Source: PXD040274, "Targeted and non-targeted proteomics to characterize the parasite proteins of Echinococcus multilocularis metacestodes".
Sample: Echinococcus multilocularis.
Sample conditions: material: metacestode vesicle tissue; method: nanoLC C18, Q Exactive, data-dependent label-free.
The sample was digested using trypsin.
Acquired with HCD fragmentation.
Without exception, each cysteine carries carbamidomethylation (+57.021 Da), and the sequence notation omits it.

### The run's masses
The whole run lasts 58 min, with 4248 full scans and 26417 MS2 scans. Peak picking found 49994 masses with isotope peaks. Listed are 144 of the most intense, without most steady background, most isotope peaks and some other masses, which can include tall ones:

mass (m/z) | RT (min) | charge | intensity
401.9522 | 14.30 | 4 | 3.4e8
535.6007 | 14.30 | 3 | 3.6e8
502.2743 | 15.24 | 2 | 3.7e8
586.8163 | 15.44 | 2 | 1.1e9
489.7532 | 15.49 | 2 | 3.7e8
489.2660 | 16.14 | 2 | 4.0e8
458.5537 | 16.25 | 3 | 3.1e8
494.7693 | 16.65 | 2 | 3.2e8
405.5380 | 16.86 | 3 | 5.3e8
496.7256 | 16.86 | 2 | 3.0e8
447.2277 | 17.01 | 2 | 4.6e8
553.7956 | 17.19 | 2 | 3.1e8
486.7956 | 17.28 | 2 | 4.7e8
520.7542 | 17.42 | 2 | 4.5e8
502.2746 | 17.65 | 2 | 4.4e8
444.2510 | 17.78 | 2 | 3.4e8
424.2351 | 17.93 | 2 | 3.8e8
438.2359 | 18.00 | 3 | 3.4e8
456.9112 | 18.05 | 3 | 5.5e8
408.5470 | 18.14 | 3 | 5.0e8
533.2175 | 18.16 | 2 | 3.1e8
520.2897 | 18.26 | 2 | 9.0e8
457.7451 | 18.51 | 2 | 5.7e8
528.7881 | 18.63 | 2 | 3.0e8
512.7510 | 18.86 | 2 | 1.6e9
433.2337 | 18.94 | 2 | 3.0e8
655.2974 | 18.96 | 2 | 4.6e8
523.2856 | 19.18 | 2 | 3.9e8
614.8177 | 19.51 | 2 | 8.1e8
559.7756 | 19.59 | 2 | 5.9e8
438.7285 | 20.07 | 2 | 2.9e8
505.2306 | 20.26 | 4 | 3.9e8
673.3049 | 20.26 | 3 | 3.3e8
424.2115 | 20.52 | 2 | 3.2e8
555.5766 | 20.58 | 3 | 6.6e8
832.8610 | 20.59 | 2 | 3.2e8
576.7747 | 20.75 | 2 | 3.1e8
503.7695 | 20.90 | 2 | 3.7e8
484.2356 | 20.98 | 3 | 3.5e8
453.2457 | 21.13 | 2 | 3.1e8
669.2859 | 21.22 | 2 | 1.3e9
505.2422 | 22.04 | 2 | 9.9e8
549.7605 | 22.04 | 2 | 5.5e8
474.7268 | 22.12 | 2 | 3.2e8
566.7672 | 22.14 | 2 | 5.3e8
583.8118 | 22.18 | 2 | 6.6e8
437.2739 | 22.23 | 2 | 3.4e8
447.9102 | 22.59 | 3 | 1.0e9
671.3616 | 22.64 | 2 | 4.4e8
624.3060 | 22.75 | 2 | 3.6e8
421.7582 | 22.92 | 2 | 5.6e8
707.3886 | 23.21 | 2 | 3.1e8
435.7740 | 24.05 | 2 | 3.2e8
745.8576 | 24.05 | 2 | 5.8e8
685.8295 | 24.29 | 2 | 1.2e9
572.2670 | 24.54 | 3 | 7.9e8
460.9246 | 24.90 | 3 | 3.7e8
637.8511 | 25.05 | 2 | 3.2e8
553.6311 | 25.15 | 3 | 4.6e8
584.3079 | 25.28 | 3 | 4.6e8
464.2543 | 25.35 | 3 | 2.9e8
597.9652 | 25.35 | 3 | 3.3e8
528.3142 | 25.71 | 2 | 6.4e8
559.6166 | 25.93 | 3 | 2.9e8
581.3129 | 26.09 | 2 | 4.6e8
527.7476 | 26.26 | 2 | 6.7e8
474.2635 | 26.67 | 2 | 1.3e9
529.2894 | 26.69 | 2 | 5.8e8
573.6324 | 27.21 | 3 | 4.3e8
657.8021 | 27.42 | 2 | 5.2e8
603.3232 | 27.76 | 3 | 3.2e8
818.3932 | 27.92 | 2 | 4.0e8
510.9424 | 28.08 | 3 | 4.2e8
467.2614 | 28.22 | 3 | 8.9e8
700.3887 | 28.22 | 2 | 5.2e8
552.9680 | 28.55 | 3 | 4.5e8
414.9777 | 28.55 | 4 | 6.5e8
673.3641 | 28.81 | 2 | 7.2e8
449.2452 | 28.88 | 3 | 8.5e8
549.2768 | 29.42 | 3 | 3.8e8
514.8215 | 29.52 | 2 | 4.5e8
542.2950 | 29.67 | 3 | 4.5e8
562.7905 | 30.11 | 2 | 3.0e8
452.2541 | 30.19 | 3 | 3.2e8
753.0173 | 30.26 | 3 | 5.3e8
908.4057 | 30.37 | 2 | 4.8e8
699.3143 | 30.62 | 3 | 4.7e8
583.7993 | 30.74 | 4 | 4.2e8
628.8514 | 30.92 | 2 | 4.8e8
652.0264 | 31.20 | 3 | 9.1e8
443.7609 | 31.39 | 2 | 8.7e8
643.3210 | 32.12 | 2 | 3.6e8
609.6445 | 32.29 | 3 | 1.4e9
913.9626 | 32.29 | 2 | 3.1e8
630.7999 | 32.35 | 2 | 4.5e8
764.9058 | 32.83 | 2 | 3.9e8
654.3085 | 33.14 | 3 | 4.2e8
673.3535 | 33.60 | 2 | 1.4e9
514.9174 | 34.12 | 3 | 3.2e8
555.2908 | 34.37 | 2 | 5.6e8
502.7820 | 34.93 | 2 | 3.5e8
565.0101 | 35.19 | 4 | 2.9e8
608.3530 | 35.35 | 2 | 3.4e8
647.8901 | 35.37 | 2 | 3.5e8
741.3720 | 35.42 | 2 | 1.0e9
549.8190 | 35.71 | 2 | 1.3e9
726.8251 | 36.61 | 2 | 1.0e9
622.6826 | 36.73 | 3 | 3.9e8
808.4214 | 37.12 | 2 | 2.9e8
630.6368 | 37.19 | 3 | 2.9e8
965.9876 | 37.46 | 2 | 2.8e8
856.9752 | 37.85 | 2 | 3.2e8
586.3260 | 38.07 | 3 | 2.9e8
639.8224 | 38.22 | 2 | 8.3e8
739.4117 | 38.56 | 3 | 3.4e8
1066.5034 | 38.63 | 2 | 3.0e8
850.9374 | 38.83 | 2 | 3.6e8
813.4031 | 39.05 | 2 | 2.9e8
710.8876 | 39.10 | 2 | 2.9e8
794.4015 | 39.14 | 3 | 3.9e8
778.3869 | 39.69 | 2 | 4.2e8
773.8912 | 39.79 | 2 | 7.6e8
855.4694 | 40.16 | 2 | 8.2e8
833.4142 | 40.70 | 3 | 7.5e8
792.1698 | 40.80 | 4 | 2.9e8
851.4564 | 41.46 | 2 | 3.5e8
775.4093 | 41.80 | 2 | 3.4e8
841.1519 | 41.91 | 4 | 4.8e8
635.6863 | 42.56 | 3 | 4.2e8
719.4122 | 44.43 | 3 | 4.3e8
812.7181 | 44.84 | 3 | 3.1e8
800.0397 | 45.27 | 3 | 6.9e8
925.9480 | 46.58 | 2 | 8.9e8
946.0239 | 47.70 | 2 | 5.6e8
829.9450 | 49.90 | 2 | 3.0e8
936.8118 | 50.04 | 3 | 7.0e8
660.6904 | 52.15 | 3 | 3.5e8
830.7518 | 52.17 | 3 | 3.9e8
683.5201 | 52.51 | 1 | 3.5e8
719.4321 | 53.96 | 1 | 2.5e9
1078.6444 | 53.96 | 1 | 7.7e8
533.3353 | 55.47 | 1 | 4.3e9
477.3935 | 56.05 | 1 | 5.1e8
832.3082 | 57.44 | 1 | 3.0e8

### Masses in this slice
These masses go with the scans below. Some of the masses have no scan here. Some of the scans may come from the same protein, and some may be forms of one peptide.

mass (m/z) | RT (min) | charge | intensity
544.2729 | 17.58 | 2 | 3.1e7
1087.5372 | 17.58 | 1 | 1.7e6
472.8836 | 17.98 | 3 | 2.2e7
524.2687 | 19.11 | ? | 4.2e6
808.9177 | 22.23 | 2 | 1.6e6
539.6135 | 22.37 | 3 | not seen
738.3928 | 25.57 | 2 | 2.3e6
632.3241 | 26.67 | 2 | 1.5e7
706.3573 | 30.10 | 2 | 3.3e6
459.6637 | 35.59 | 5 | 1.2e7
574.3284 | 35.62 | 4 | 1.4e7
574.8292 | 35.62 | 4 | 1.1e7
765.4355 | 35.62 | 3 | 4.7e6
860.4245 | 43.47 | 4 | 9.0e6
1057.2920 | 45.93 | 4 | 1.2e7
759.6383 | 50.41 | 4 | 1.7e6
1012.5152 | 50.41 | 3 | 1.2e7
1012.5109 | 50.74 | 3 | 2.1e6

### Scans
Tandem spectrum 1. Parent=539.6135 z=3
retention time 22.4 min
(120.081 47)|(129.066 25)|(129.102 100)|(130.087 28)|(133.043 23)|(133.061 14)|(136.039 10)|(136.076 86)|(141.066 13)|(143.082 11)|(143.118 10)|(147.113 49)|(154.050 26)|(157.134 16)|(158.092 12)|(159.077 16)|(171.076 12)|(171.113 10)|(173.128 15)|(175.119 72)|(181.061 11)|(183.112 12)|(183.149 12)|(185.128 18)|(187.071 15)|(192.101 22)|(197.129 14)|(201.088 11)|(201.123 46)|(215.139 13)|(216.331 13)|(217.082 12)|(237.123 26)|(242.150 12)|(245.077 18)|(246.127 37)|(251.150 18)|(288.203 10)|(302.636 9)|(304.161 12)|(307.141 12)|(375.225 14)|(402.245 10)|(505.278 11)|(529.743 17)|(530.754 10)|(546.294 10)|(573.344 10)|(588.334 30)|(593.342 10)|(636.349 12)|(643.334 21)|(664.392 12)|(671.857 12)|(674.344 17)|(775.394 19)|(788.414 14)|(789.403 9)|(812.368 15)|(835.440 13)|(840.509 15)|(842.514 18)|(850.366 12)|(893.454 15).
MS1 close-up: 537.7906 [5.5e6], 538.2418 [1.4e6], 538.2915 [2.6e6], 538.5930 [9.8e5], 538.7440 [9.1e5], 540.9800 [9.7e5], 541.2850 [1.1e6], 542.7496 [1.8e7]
Peak identities:
  175.119 y1
  304.161 y2
  674.344 y6
  775.394 y7
  671.857 y12 2+
  643.334 b5
  158.092 y1-NH3
  133.043 a1
  246.127 a2
Leading candidate: CIVRNPTTGALEER at M+1
Estimated probability: 99%
Source protein: Aspartyl aminopeptidase (EmuJ_001083400, A0A068YIJ3)

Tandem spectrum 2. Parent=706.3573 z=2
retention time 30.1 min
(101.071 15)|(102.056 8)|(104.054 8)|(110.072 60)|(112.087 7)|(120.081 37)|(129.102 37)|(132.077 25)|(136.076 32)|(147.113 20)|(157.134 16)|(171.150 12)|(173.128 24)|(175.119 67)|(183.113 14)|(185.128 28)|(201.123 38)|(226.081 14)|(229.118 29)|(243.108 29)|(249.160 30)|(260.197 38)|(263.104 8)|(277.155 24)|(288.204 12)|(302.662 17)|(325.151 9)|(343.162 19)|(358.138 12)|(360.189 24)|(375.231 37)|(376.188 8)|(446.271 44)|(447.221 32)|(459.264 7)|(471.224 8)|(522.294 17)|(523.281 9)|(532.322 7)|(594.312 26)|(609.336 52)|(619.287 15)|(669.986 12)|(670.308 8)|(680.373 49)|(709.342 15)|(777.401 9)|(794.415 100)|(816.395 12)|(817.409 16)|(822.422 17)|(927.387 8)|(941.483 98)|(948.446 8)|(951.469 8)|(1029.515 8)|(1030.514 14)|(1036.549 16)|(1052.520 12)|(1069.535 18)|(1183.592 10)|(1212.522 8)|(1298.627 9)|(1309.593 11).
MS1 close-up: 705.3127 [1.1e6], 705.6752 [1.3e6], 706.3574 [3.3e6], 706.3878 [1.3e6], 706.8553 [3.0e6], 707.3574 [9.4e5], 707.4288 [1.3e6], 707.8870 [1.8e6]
Peak identities:
  175.119 y1
  288.204 y2
  375.231 y3
  446.271 y4
  609.336 y5
  680.373 y6
  794.415 y7
  941.483 y8
  1069.535 y9
  1183.592 y10
  1298.627 y11
  229.118 b2
  343.162 b3
  471.224 b4
  1052.520 y9-NH3
  325.151 b3-H2O
  201.123 a2
  243.108 internal NQ
  358.138 internal DNQ
  101.071 imm(Q)
  112.087 imm(R-NH3)
  120.081 imm(F)
  136.076 imm(Y)
Leading candidate: LDNQFNAYASIR
Estimated probability: 90%
Source protein: Aspartyl aminopeptidase (EmuJ_001083400, A0A068YIJ3)

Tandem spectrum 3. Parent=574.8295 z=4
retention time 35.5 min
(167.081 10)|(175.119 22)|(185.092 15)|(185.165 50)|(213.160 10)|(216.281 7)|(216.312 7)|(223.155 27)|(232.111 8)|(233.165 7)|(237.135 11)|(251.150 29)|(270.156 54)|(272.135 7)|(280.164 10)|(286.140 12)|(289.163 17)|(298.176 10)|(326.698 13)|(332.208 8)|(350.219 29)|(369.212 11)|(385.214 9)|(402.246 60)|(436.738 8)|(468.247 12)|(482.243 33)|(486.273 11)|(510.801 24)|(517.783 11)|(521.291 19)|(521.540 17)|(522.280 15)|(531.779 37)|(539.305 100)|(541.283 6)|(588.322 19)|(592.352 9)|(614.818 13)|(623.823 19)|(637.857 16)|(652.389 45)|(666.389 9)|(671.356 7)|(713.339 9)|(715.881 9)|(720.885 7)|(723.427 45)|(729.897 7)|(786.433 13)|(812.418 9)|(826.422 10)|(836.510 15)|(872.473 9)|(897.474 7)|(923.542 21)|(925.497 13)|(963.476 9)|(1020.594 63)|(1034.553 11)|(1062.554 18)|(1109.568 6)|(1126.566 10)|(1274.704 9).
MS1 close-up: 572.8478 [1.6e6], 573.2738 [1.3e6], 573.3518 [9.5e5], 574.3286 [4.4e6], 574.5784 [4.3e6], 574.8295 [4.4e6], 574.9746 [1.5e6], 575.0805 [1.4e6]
Peak identities:
  175.119 y1
  289.163 y2
  402.246 y3
  539.305 y4
  270.156 y4 2+
  652.389 y5
  326.698 y5 2+
  723.427 y6
  836.510 y7
  923.542 y8
  1020.594 y9
  510.801 y9 2+
  213.160 b2
  350.219 b3
  588.322 b10 2+
  1274.704 b11
  637.857 b11 2+
  729.897 b13 2+
  786.433 b14 2+
  272.135 y2-NH3
  521.291 y4-H2O
  522.280 y4-NH3
  332.208 b3-H2O
  185.165 a2
  167.081 internal PS-H2O
  185.092 internal PS
  223.155 internal HI-CO
  237.135 internal VH
  251.150 internal HI
  280.164 internal PSL-H2O
  298.176 internal PSL
  369.212 internal PSLA
  541.283 internal PLACV
Leading candidate: LVHIDRPLACVPSLAIHLNR at M+2
Estimated probability: 99%
Source protein: Aspartyl aminopeptidase (EmuJ_001083400, A0A068YIJ3)

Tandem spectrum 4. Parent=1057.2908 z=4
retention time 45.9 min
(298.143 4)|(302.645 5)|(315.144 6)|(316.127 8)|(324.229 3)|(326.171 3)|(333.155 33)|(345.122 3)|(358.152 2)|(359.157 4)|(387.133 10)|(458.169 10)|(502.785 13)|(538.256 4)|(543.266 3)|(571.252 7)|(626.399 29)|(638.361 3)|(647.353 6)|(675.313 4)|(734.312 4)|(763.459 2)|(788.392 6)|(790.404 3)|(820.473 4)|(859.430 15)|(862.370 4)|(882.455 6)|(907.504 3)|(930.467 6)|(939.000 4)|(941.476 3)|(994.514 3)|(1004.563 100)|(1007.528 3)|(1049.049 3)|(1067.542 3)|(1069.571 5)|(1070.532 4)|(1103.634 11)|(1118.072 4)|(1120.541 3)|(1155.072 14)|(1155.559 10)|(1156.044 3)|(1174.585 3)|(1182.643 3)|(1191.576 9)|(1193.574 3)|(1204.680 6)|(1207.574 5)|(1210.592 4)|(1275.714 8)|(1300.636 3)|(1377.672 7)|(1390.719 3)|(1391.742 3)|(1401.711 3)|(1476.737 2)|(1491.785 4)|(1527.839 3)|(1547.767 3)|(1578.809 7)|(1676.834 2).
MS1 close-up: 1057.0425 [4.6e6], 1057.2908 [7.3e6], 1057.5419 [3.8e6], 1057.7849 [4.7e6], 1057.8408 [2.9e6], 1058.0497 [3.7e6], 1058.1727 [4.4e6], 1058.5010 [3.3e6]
Peak identities:
  626.399 y6
  763.459 y7
  820.473 y8
  907.504 y9
  1004.563 y10
  502.785 y10 2+
  1103.634 y11
  1204.680 y12
  1275.714 y13
  638.361 y13 2+
  1491.785 y15
  1578.809 y16
  882.455 y18 2+
  939.000 y19 2+
  1067.542 y21 2+
  1118.072 y22 2+
  333.155 b3
  1120.541 b10
  1191.576 b11
  1401.711 b13
  1174.585 b21 2+
  994.514 y20-NH3 2+
  315.144 b3-H2O
  316.127 b3-NH3
  324.229 internal PIL
  326.171 internal PEV
  359.157 internal TEQ
  647.353 internal PEVHLA
  675.313 internal PDPEVH
Leading candidate: NFAPDPEVHLAPILCTTLTEQLNASTDATVPSGHPAGLLR at M+2
Estimated probability: 90%
Source protein: Aspartyl aminopeptidase (EmuJ_001083400, A0A068YIJ3)

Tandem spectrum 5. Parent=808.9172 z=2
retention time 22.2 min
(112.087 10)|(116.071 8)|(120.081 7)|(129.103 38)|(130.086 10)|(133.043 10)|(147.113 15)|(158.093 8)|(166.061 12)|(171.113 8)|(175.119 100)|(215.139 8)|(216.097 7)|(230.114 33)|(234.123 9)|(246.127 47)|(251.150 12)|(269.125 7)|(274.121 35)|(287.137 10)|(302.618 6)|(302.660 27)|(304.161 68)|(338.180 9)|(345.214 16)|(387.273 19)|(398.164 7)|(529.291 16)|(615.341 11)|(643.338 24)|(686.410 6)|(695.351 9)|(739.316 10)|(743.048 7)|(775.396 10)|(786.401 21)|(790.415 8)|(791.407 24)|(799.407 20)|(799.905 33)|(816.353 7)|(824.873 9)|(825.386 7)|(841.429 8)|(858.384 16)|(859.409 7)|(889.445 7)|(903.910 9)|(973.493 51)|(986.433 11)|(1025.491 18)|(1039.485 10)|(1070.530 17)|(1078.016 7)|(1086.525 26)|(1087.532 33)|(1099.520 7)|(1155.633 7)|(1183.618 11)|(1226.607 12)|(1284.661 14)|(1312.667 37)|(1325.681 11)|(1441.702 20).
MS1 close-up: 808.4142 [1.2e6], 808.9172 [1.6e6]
Peak identities:
  175.119 y1
  304.161 y2
  775.396 y7
  973.493 y9
  1087.532 y10
  274.121 b2
  529.291 b4
  643.338 b5
  841.429 b7
  1070.530 b10
  1183.618 b11
  1312.667 b12
  1441.702 b13
  158.093 y1-NH3
  287.137 y2-NH3
  859.409 y8-NH3
  1226.607 y11-NH3
  1325.681 y12-NH3
  133.043 a1
  246.127 a2
  615.341 a5
  1155.633 a11
  799.407 prec-H2O 2+
  799.905 prec-NH3 2+
  230.114 internal TGA
  112.087 imm(R-NH3)
Leading candidate: CIVRNPTTGALEER at M+1
Estimated probability: 99%
Source protein: Aspartyl aminopeptidase (EmuJ_001083400, A0A068YIJ3)

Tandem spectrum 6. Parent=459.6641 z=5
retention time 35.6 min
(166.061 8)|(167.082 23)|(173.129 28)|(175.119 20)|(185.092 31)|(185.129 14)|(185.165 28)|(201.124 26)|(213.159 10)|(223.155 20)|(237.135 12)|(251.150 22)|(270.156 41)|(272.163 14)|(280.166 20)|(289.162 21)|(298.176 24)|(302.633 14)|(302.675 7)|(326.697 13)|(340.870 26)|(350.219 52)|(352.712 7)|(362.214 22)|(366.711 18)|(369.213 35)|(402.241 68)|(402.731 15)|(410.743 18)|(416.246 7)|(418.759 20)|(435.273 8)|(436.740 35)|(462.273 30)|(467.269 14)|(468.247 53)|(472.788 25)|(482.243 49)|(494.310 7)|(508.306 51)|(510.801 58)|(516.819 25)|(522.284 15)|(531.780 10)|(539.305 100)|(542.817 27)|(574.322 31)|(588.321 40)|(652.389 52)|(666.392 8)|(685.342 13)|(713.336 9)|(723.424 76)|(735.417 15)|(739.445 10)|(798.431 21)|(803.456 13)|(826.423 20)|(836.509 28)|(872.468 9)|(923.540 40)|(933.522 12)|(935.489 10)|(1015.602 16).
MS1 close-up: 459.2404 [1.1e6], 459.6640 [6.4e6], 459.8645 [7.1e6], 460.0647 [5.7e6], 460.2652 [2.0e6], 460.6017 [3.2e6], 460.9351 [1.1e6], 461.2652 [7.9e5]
Peak identities:
  175.119 y1
  289.162 y2
  539.305 y4
  270.156 y4 2+
  652.389 y5
  326.697 y5 2+
  723.424 y6
  362.214 y6 2+
  836.509 y7
  418.759 y7 2+
  923.540 y8
  462.273 y8 2+
  510.801 y9 2+
  340.870 y9 3+
  213.159 b2
  350.219 b3
  416.246 b7 2+
  472.788 b8 2+
  1015.602 b9
  508.306 b9 2+
  588.321 b10 2+
  185.165 a2
  167.082 internal PS-H2O
  173.129 internal SL-CO
  185.092 internal PS
  185.129 internal LA
  201.124 internal SL
  223.155 internal HI-CO
  237.135 internal VH
  251.150 internal HI
  272.163 internal SLA
  280.166 internal PSL-H2O
  298.176 internal PSL
  369.213 internal PSLA
  435.273 internal LAIH
Leading candidate: LVHIDRPLACVPSLAIHLNR
Estimated probability: 99%
Source protein: Aspartyl aminopeptidase (EmuJ_001083400, A0A068YIJ3)

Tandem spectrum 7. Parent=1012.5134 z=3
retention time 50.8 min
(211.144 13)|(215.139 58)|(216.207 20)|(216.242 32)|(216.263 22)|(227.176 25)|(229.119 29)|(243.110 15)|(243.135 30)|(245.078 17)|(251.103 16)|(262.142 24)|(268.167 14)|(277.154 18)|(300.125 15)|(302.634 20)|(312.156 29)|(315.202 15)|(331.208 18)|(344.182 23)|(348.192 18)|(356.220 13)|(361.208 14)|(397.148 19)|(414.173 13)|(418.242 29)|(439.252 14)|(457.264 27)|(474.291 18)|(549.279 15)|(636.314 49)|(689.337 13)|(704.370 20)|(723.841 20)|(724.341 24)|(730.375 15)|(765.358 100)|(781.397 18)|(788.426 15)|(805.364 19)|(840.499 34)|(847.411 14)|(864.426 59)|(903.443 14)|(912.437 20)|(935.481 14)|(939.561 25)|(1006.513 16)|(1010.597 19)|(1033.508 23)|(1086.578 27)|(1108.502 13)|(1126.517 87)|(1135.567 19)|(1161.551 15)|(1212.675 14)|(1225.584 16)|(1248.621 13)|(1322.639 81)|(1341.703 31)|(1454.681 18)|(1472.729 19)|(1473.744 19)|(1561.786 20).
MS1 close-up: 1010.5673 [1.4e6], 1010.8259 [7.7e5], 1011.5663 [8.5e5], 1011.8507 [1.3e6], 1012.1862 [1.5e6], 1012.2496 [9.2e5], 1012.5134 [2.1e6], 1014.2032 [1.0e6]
Peak identities:
  315.202 y3
  730.375 y7
  1006.513 y9
  227.176 b2
  1473.744 y13-NH3
Leading candidate: LLAAEFQCTPSDLVELELYLADTQPAK
Estimated probability: 60%
Source protein: Aspartyl aminopeptidase (EmuJ_001083400, A0A068YIJ3), if the peptide is right

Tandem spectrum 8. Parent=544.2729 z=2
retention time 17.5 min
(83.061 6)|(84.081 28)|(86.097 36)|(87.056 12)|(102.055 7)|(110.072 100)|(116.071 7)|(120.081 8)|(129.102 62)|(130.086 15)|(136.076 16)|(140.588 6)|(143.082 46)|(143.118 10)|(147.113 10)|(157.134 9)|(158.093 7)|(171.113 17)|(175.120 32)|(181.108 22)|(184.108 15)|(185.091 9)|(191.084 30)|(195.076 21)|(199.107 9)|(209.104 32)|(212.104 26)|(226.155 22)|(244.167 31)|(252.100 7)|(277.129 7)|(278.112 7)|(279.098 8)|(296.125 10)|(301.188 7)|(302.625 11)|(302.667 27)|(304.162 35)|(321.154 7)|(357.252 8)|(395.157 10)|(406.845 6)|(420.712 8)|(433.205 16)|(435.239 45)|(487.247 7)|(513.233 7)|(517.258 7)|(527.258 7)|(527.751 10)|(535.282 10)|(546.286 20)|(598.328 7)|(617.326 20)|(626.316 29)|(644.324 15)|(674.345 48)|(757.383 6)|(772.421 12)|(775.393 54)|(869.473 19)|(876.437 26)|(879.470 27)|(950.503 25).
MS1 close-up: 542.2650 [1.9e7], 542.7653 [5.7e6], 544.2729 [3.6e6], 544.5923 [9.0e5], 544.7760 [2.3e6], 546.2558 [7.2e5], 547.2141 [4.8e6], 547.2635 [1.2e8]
Peak identities:
  175.120 y1
  304.162 y2
  433.205 y3
  546.286 y4
  617.326 y5
  674.345 y6
  775.393 y7
  876.437 y8
  487.247 y9 2+
  212.104 b2
  158.093 y1-NH3
  757.383 y7-H2O
  195.076 b2-NH3
  296.125 b3-NH3
  87.056 a1
  184.108 a2
  86.097 imm(L/I)
  102.055 imm(E)
Leading candidate: NPTTGALEER
Estimated probability: 99%
Source protein: Aspartyl aminopeptidase (EmuJ_001083400, A0A068YIJ3)

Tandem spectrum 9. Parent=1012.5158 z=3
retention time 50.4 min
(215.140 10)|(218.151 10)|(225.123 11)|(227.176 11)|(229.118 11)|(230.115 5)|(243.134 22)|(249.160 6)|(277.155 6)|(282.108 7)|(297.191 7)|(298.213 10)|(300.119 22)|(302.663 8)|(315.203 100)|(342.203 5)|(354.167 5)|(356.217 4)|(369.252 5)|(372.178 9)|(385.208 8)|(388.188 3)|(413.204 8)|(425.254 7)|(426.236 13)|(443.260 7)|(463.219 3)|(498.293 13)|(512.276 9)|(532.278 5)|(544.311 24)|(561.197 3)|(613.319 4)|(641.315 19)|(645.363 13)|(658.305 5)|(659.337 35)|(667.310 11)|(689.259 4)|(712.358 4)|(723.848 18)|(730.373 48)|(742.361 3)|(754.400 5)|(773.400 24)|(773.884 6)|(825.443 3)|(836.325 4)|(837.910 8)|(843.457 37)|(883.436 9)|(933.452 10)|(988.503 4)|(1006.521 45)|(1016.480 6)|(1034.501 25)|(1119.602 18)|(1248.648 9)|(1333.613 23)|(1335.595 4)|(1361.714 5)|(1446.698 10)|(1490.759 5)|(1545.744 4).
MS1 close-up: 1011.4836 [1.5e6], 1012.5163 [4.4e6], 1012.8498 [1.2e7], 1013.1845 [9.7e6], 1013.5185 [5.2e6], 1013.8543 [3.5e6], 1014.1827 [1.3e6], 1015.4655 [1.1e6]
Peak identities:
  218.151 y2
  315.203 y3
  443.260 y4
  544.311 y5
  659.337 y6
  730.373 y7
  843.457 y8
  1006.521 y9
  1119.602 y10
  1248.648 y11
  1490.759 y13
  227.176 b2
  298.213 b3
  369.252 b4
  498.293 b5
  645.363 b6
  933.452 b8
  1034.501 b9
  1333.613 b12
  1446.698 b13
  297.191 y3-H2O
  425.254 y4-H2O
  426.236 y4-NH3
  712.358 y7-H2O
  825.443 y8-H2O
  988.503 y9-H2O
  1016.480 b9-H2O
  215.140 internal EL-CO
  225.123 internal EL-H2O
  229.118 internal DL
  230.115 internal TQ
  243.134 internal EL
  249.160 internal LY-CO
  277.155 internal LY
  282.108 internal PSD-H2O
  300.119 internal PSD
  342.203 internal LVE
  354.167 internal ELE-H2O
  356.217 internal LEL
  372.178 internal ELE
  385.208 internal LAAE
  413.204 internal PSDL
  463.219 internal YLAD
  512.276 internal PSDLV
  641.315 internal PSDLVE
Leading candidate: LLAAEFQCTPSDLVELELYLADTQPAK
Estimated probability: 99%
Source protein: Aspartyl aminopeptidase (EmuJ_001083400, A0A068YIJ3)

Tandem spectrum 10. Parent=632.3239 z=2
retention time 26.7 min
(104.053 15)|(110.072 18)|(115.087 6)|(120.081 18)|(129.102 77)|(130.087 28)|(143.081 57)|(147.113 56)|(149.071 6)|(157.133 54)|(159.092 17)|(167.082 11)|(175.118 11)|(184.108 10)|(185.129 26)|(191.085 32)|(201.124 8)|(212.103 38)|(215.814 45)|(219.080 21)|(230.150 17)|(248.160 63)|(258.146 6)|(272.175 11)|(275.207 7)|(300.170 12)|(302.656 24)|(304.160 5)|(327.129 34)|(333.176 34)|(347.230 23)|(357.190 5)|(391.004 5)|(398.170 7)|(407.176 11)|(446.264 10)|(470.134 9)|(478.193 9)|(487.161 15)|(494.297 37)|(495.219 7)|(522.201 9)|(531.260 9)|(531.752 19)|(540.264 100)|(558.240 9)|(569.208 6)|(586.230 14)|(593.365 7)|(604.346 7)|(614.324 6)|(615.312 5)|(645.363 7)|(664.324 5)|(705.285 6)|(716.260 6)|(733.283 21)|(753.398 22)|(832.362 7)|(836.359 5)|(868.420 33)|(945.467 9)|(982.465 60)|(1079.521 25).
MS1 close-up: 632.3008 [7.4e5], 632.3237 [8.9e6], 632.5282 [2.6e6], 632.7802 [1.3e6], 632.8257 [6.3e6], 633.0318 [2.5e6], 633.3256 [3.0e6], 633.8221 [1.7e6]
Peak identities:
  147.113 y1
  248.160 y2
  347.230 y3
  494.297 y4
  593.365 y5
  753.398 y6
  868.420 y7
  982.465 y8
  1079.521 y9
  540.264 y9 2+
  185.129 b2
  129.102 y1-H2O
  130.087 y1-NH3
  230.150 y2-H2O
  531.260 y9-H2O 2+
  531.752 y9-NH3 2+
  157.133 a2
  184.108 internal PN-CO
  201.124 internal VT
  212.103 internal PN
  327.129 internal PND
  398.170 internal APND
  407.176 internal CVF
  487.161 internal PNDC
  522.201 internal DCVF
  586.230 internal PNDCV
  120.081 imm(F)
Leading candidate: LAPNDCVFVTK
Estimated probability: 99%
Source protein: Aspartyl aminopeptidase (EmuJ_001083400, A0A068YIJ3)

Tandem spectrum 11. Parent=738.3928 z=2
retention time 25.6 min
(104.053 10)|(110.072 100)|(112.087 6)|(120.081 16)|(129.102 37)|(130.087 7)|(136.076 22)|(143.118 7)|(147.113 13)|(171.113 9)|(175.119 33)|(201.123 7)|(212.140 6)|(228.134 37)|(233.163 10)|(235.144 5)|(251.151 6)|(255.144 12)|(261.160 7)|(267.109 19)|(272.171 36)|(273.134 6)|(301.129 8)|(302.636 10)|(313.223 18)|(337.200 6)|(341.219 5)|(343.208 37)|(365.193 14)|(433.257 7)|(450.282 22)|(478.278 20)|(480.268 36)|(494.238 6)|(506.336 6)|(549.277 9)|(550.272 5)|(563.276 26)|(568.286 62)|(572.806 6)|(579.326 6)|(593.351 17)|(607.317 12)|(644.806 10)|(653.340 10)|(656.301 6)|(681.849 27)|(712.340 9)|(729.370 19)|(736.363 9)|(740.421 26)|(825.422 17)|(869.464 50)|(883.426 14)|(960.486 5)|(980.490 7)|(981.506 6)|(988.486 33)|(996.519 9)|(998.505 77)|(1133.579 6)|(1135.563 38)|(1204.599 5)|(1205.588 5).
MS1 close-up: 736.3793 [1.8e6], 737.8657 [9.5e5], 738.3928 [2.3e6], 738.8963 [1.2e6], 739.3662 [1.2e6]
Peak identities:
  175.119 y1
  272.171 y2
  343.208 y3
  480.268 y4
  593.351 y5
  740.421 y6
  869.464 y7
  998.505 y8
  1135.563 y9
  568.286 y9 2+
  653.340 y11 2+
  681.849 y12 2+
  171.113 b2
  228.134 b3
  341.219 b4
  478.278 b5
  607.317 b6
  736.363 b7
  883.426 b8
  996.519 b9
  1133.579 b10
  255.144 y2-NH3
  980.490 y8-H2O
  143.118 a2
  313.223 a4
  450.282 a5
  579.326 a6
  233.163 internal FI-CO
  251.151 internal LH
  261.160 internal FI
  267.109 internal HE
  365.193 internal GGLH
  110.072 imm(H)
  112.087 imm(R-NH3)
  120.081 imm(F)
Leading candidate: IGGLHEEFIHAPR
Estimated probability: 99%
Source protein: Aspartyl aminopeptidase (EmuJ_001083400, A0A068YIJ3)
Looks chimeric with: RDPANSAIYHYVA [z=2] - b7 712.340, b8 825.422, b9 988.486, y11 1205.588

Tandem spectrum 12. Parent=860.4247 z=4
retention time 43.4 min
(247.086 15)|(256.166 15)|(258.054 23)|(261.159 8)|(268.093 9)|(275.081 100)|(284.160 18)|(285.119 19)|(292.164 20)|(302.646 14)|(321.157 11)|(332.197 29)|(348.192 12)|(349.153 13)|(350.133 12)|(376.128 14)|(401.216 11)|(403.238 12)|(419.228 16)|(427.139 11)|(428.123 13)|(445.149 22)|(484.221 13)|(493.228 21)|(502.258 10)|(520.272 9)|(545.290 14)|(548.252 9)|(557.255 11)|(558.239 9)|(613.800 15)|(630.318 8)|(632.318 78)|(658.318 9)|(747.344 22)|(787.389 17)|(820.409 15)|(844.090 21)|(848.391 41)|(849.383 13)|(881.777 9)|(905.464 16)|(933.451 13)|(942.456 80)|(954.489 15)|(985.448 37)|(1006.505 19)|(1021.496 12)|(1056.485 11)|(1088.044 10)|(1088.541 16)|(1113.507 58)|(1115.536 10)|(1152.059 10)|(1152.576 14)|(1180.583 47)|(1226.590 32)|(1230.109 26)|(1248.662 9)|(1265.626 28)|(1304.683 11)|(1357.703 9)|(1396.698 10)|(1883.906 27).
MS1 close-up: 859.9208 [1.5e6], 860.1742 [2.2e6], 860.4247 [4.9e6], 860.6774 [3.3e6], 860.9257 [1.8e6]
Peak identities:
  545.290 y4
  632.318 y5
  747.344 y6
  848.391 y7
  985.448 y8
  493.228 y8 2+
  1056.485 y9
  1113.507 y10
  557.255 y10 2+
  1226.590 y11
  613.800 y11 2+
  1396.698 y13
  1883.906 y18
  942.456 y18 2+
  1006.505 y19 2+
  1088.044 y20 2+
  1152.059 y22 2+
  1180.583 y23 2+
  787.389 y23 3+
  1230.109 y24 2+
  820.409 y24 3+
  1265.626 y25 2+
  844.090 y25 3+
  881.777 y26 3+
  1357.703 y27 2+
  905.464 y27 3+
  954.489 y28 3+
  275.081 b2
  376.128 b3
  484.221 y8-H2O 2+
  548.252 y10-H2O 2+
  933.451 y18-H2O 2+
  258.054 b2-NH3
  445.149 b4-H2O
  558.239 b5-H2O
  247.086 a2
  256.166 internal AIA
  261.159 internal LF
  292.164 internal YK
  332.197 internal LFA
  348.192 internal SLF
  349.153 internal GGAY
  419.228 internal SLFA
  1088.541 y20 2+ M+1
Leading candidate: NCTSLFAIAVGGAYKPGEGFGIIGAHTDSPCLR at M+2
Estimated probability: 99%
Source protein: Aspartyl aminopeptidase (EmuJ_001083400, A0A068YIJ3)

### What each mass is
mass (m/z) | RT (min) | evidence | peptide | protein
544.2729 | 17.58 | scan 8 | NPTTGALEER | Aspartyl aminopeptidase (A0A068YIJ3)
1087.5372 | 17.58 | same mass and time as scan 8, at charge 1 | NPTTGALEER | Aspartyl aminopeptidase (A0A068YIJ3)
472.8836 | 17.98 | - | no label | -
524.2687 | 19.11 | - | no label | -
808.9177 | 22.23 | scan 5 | CIVRNPTTGALEER at M+1 | Aspartyl aminopeptidase (A0A068YIJ3)
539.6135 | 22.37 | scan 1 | CIVRNPTTGALEER at M+1 | Aspartyl aminopeptidase (A0A068YIJ3)
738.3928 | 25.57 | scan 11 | IGGLHEEFIHAPR | Aspartyl aminopeptidase (A0A068YIJ3)
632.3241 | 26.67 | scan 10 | LAPNDCVFVTK | Aspartyl aminopeptidase (A0A068YIJ3)
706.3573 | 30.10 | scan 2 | LDNQFNAYASIR | Aspartyl aminopeptidase (A0A068YIJ3)
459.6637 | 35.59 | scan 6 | LVHIDRPLACVPSLAIHLNR | Aspartyl aminopeptidase (A0A068YIJ3)
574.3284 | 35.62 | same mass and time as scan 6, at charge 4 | LVHIDRPLACVPSLAIHLNR | Aspartyl aminopeptidase (A0A068YIJ3)
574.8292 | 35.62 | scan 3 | LVHIDRPLACVPSLAIHLNR at M+2 | Aspartyl aminopeptidase (A0A068YIJ3)
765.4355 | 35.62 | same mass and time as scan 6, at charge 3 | LVHIDRPLACVPSLAIHLNR | Aspartyl aminopeptidase (A0A068YIJ3)
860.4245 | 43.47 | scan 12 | NCTSLFAIAVGGAYKPGEGFGIIGAHTDSPCLR at M+2 | Aspartyl aminopeptidase (A0A068YIJ3)
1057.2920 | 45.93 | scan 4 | NFAPDPEVHLAPILCTTLTEQLNASTDATVPSGHPAGLLR at M+2 | Aspartyl aminopeptidase (A0A068YIJ3)
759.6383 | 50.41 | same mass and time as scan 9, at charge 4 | LLAAEFQCTPSDLVELELYLADTQPAK | Aspartyl aminopeptidase (A0A068YIJ3)
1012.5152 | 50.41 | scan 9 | LLAAEFQCTPSDLVELELYLADTQPAK | Aspartyl aminopeptidase (A0A068YIJ3)
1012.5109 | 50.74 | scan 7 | LLAAEFQCTPSDLVELELYLADTQPAK (uncertain) | Aspartyl aminopeptidase (A0A068YIJ3), if the peptide is right

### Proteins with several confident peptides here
- Scans 1, 2, 3, 4, 5, 6, 8, 9, 10, 11 and 12: 9 peptides of Aspartyl aminopeptidase (EmuJ_001083400, A0A068YIJ3). These scans cover residues 684-727, 766-799 and 804-895 of its 1161 residues. Scan 7 may belong here too.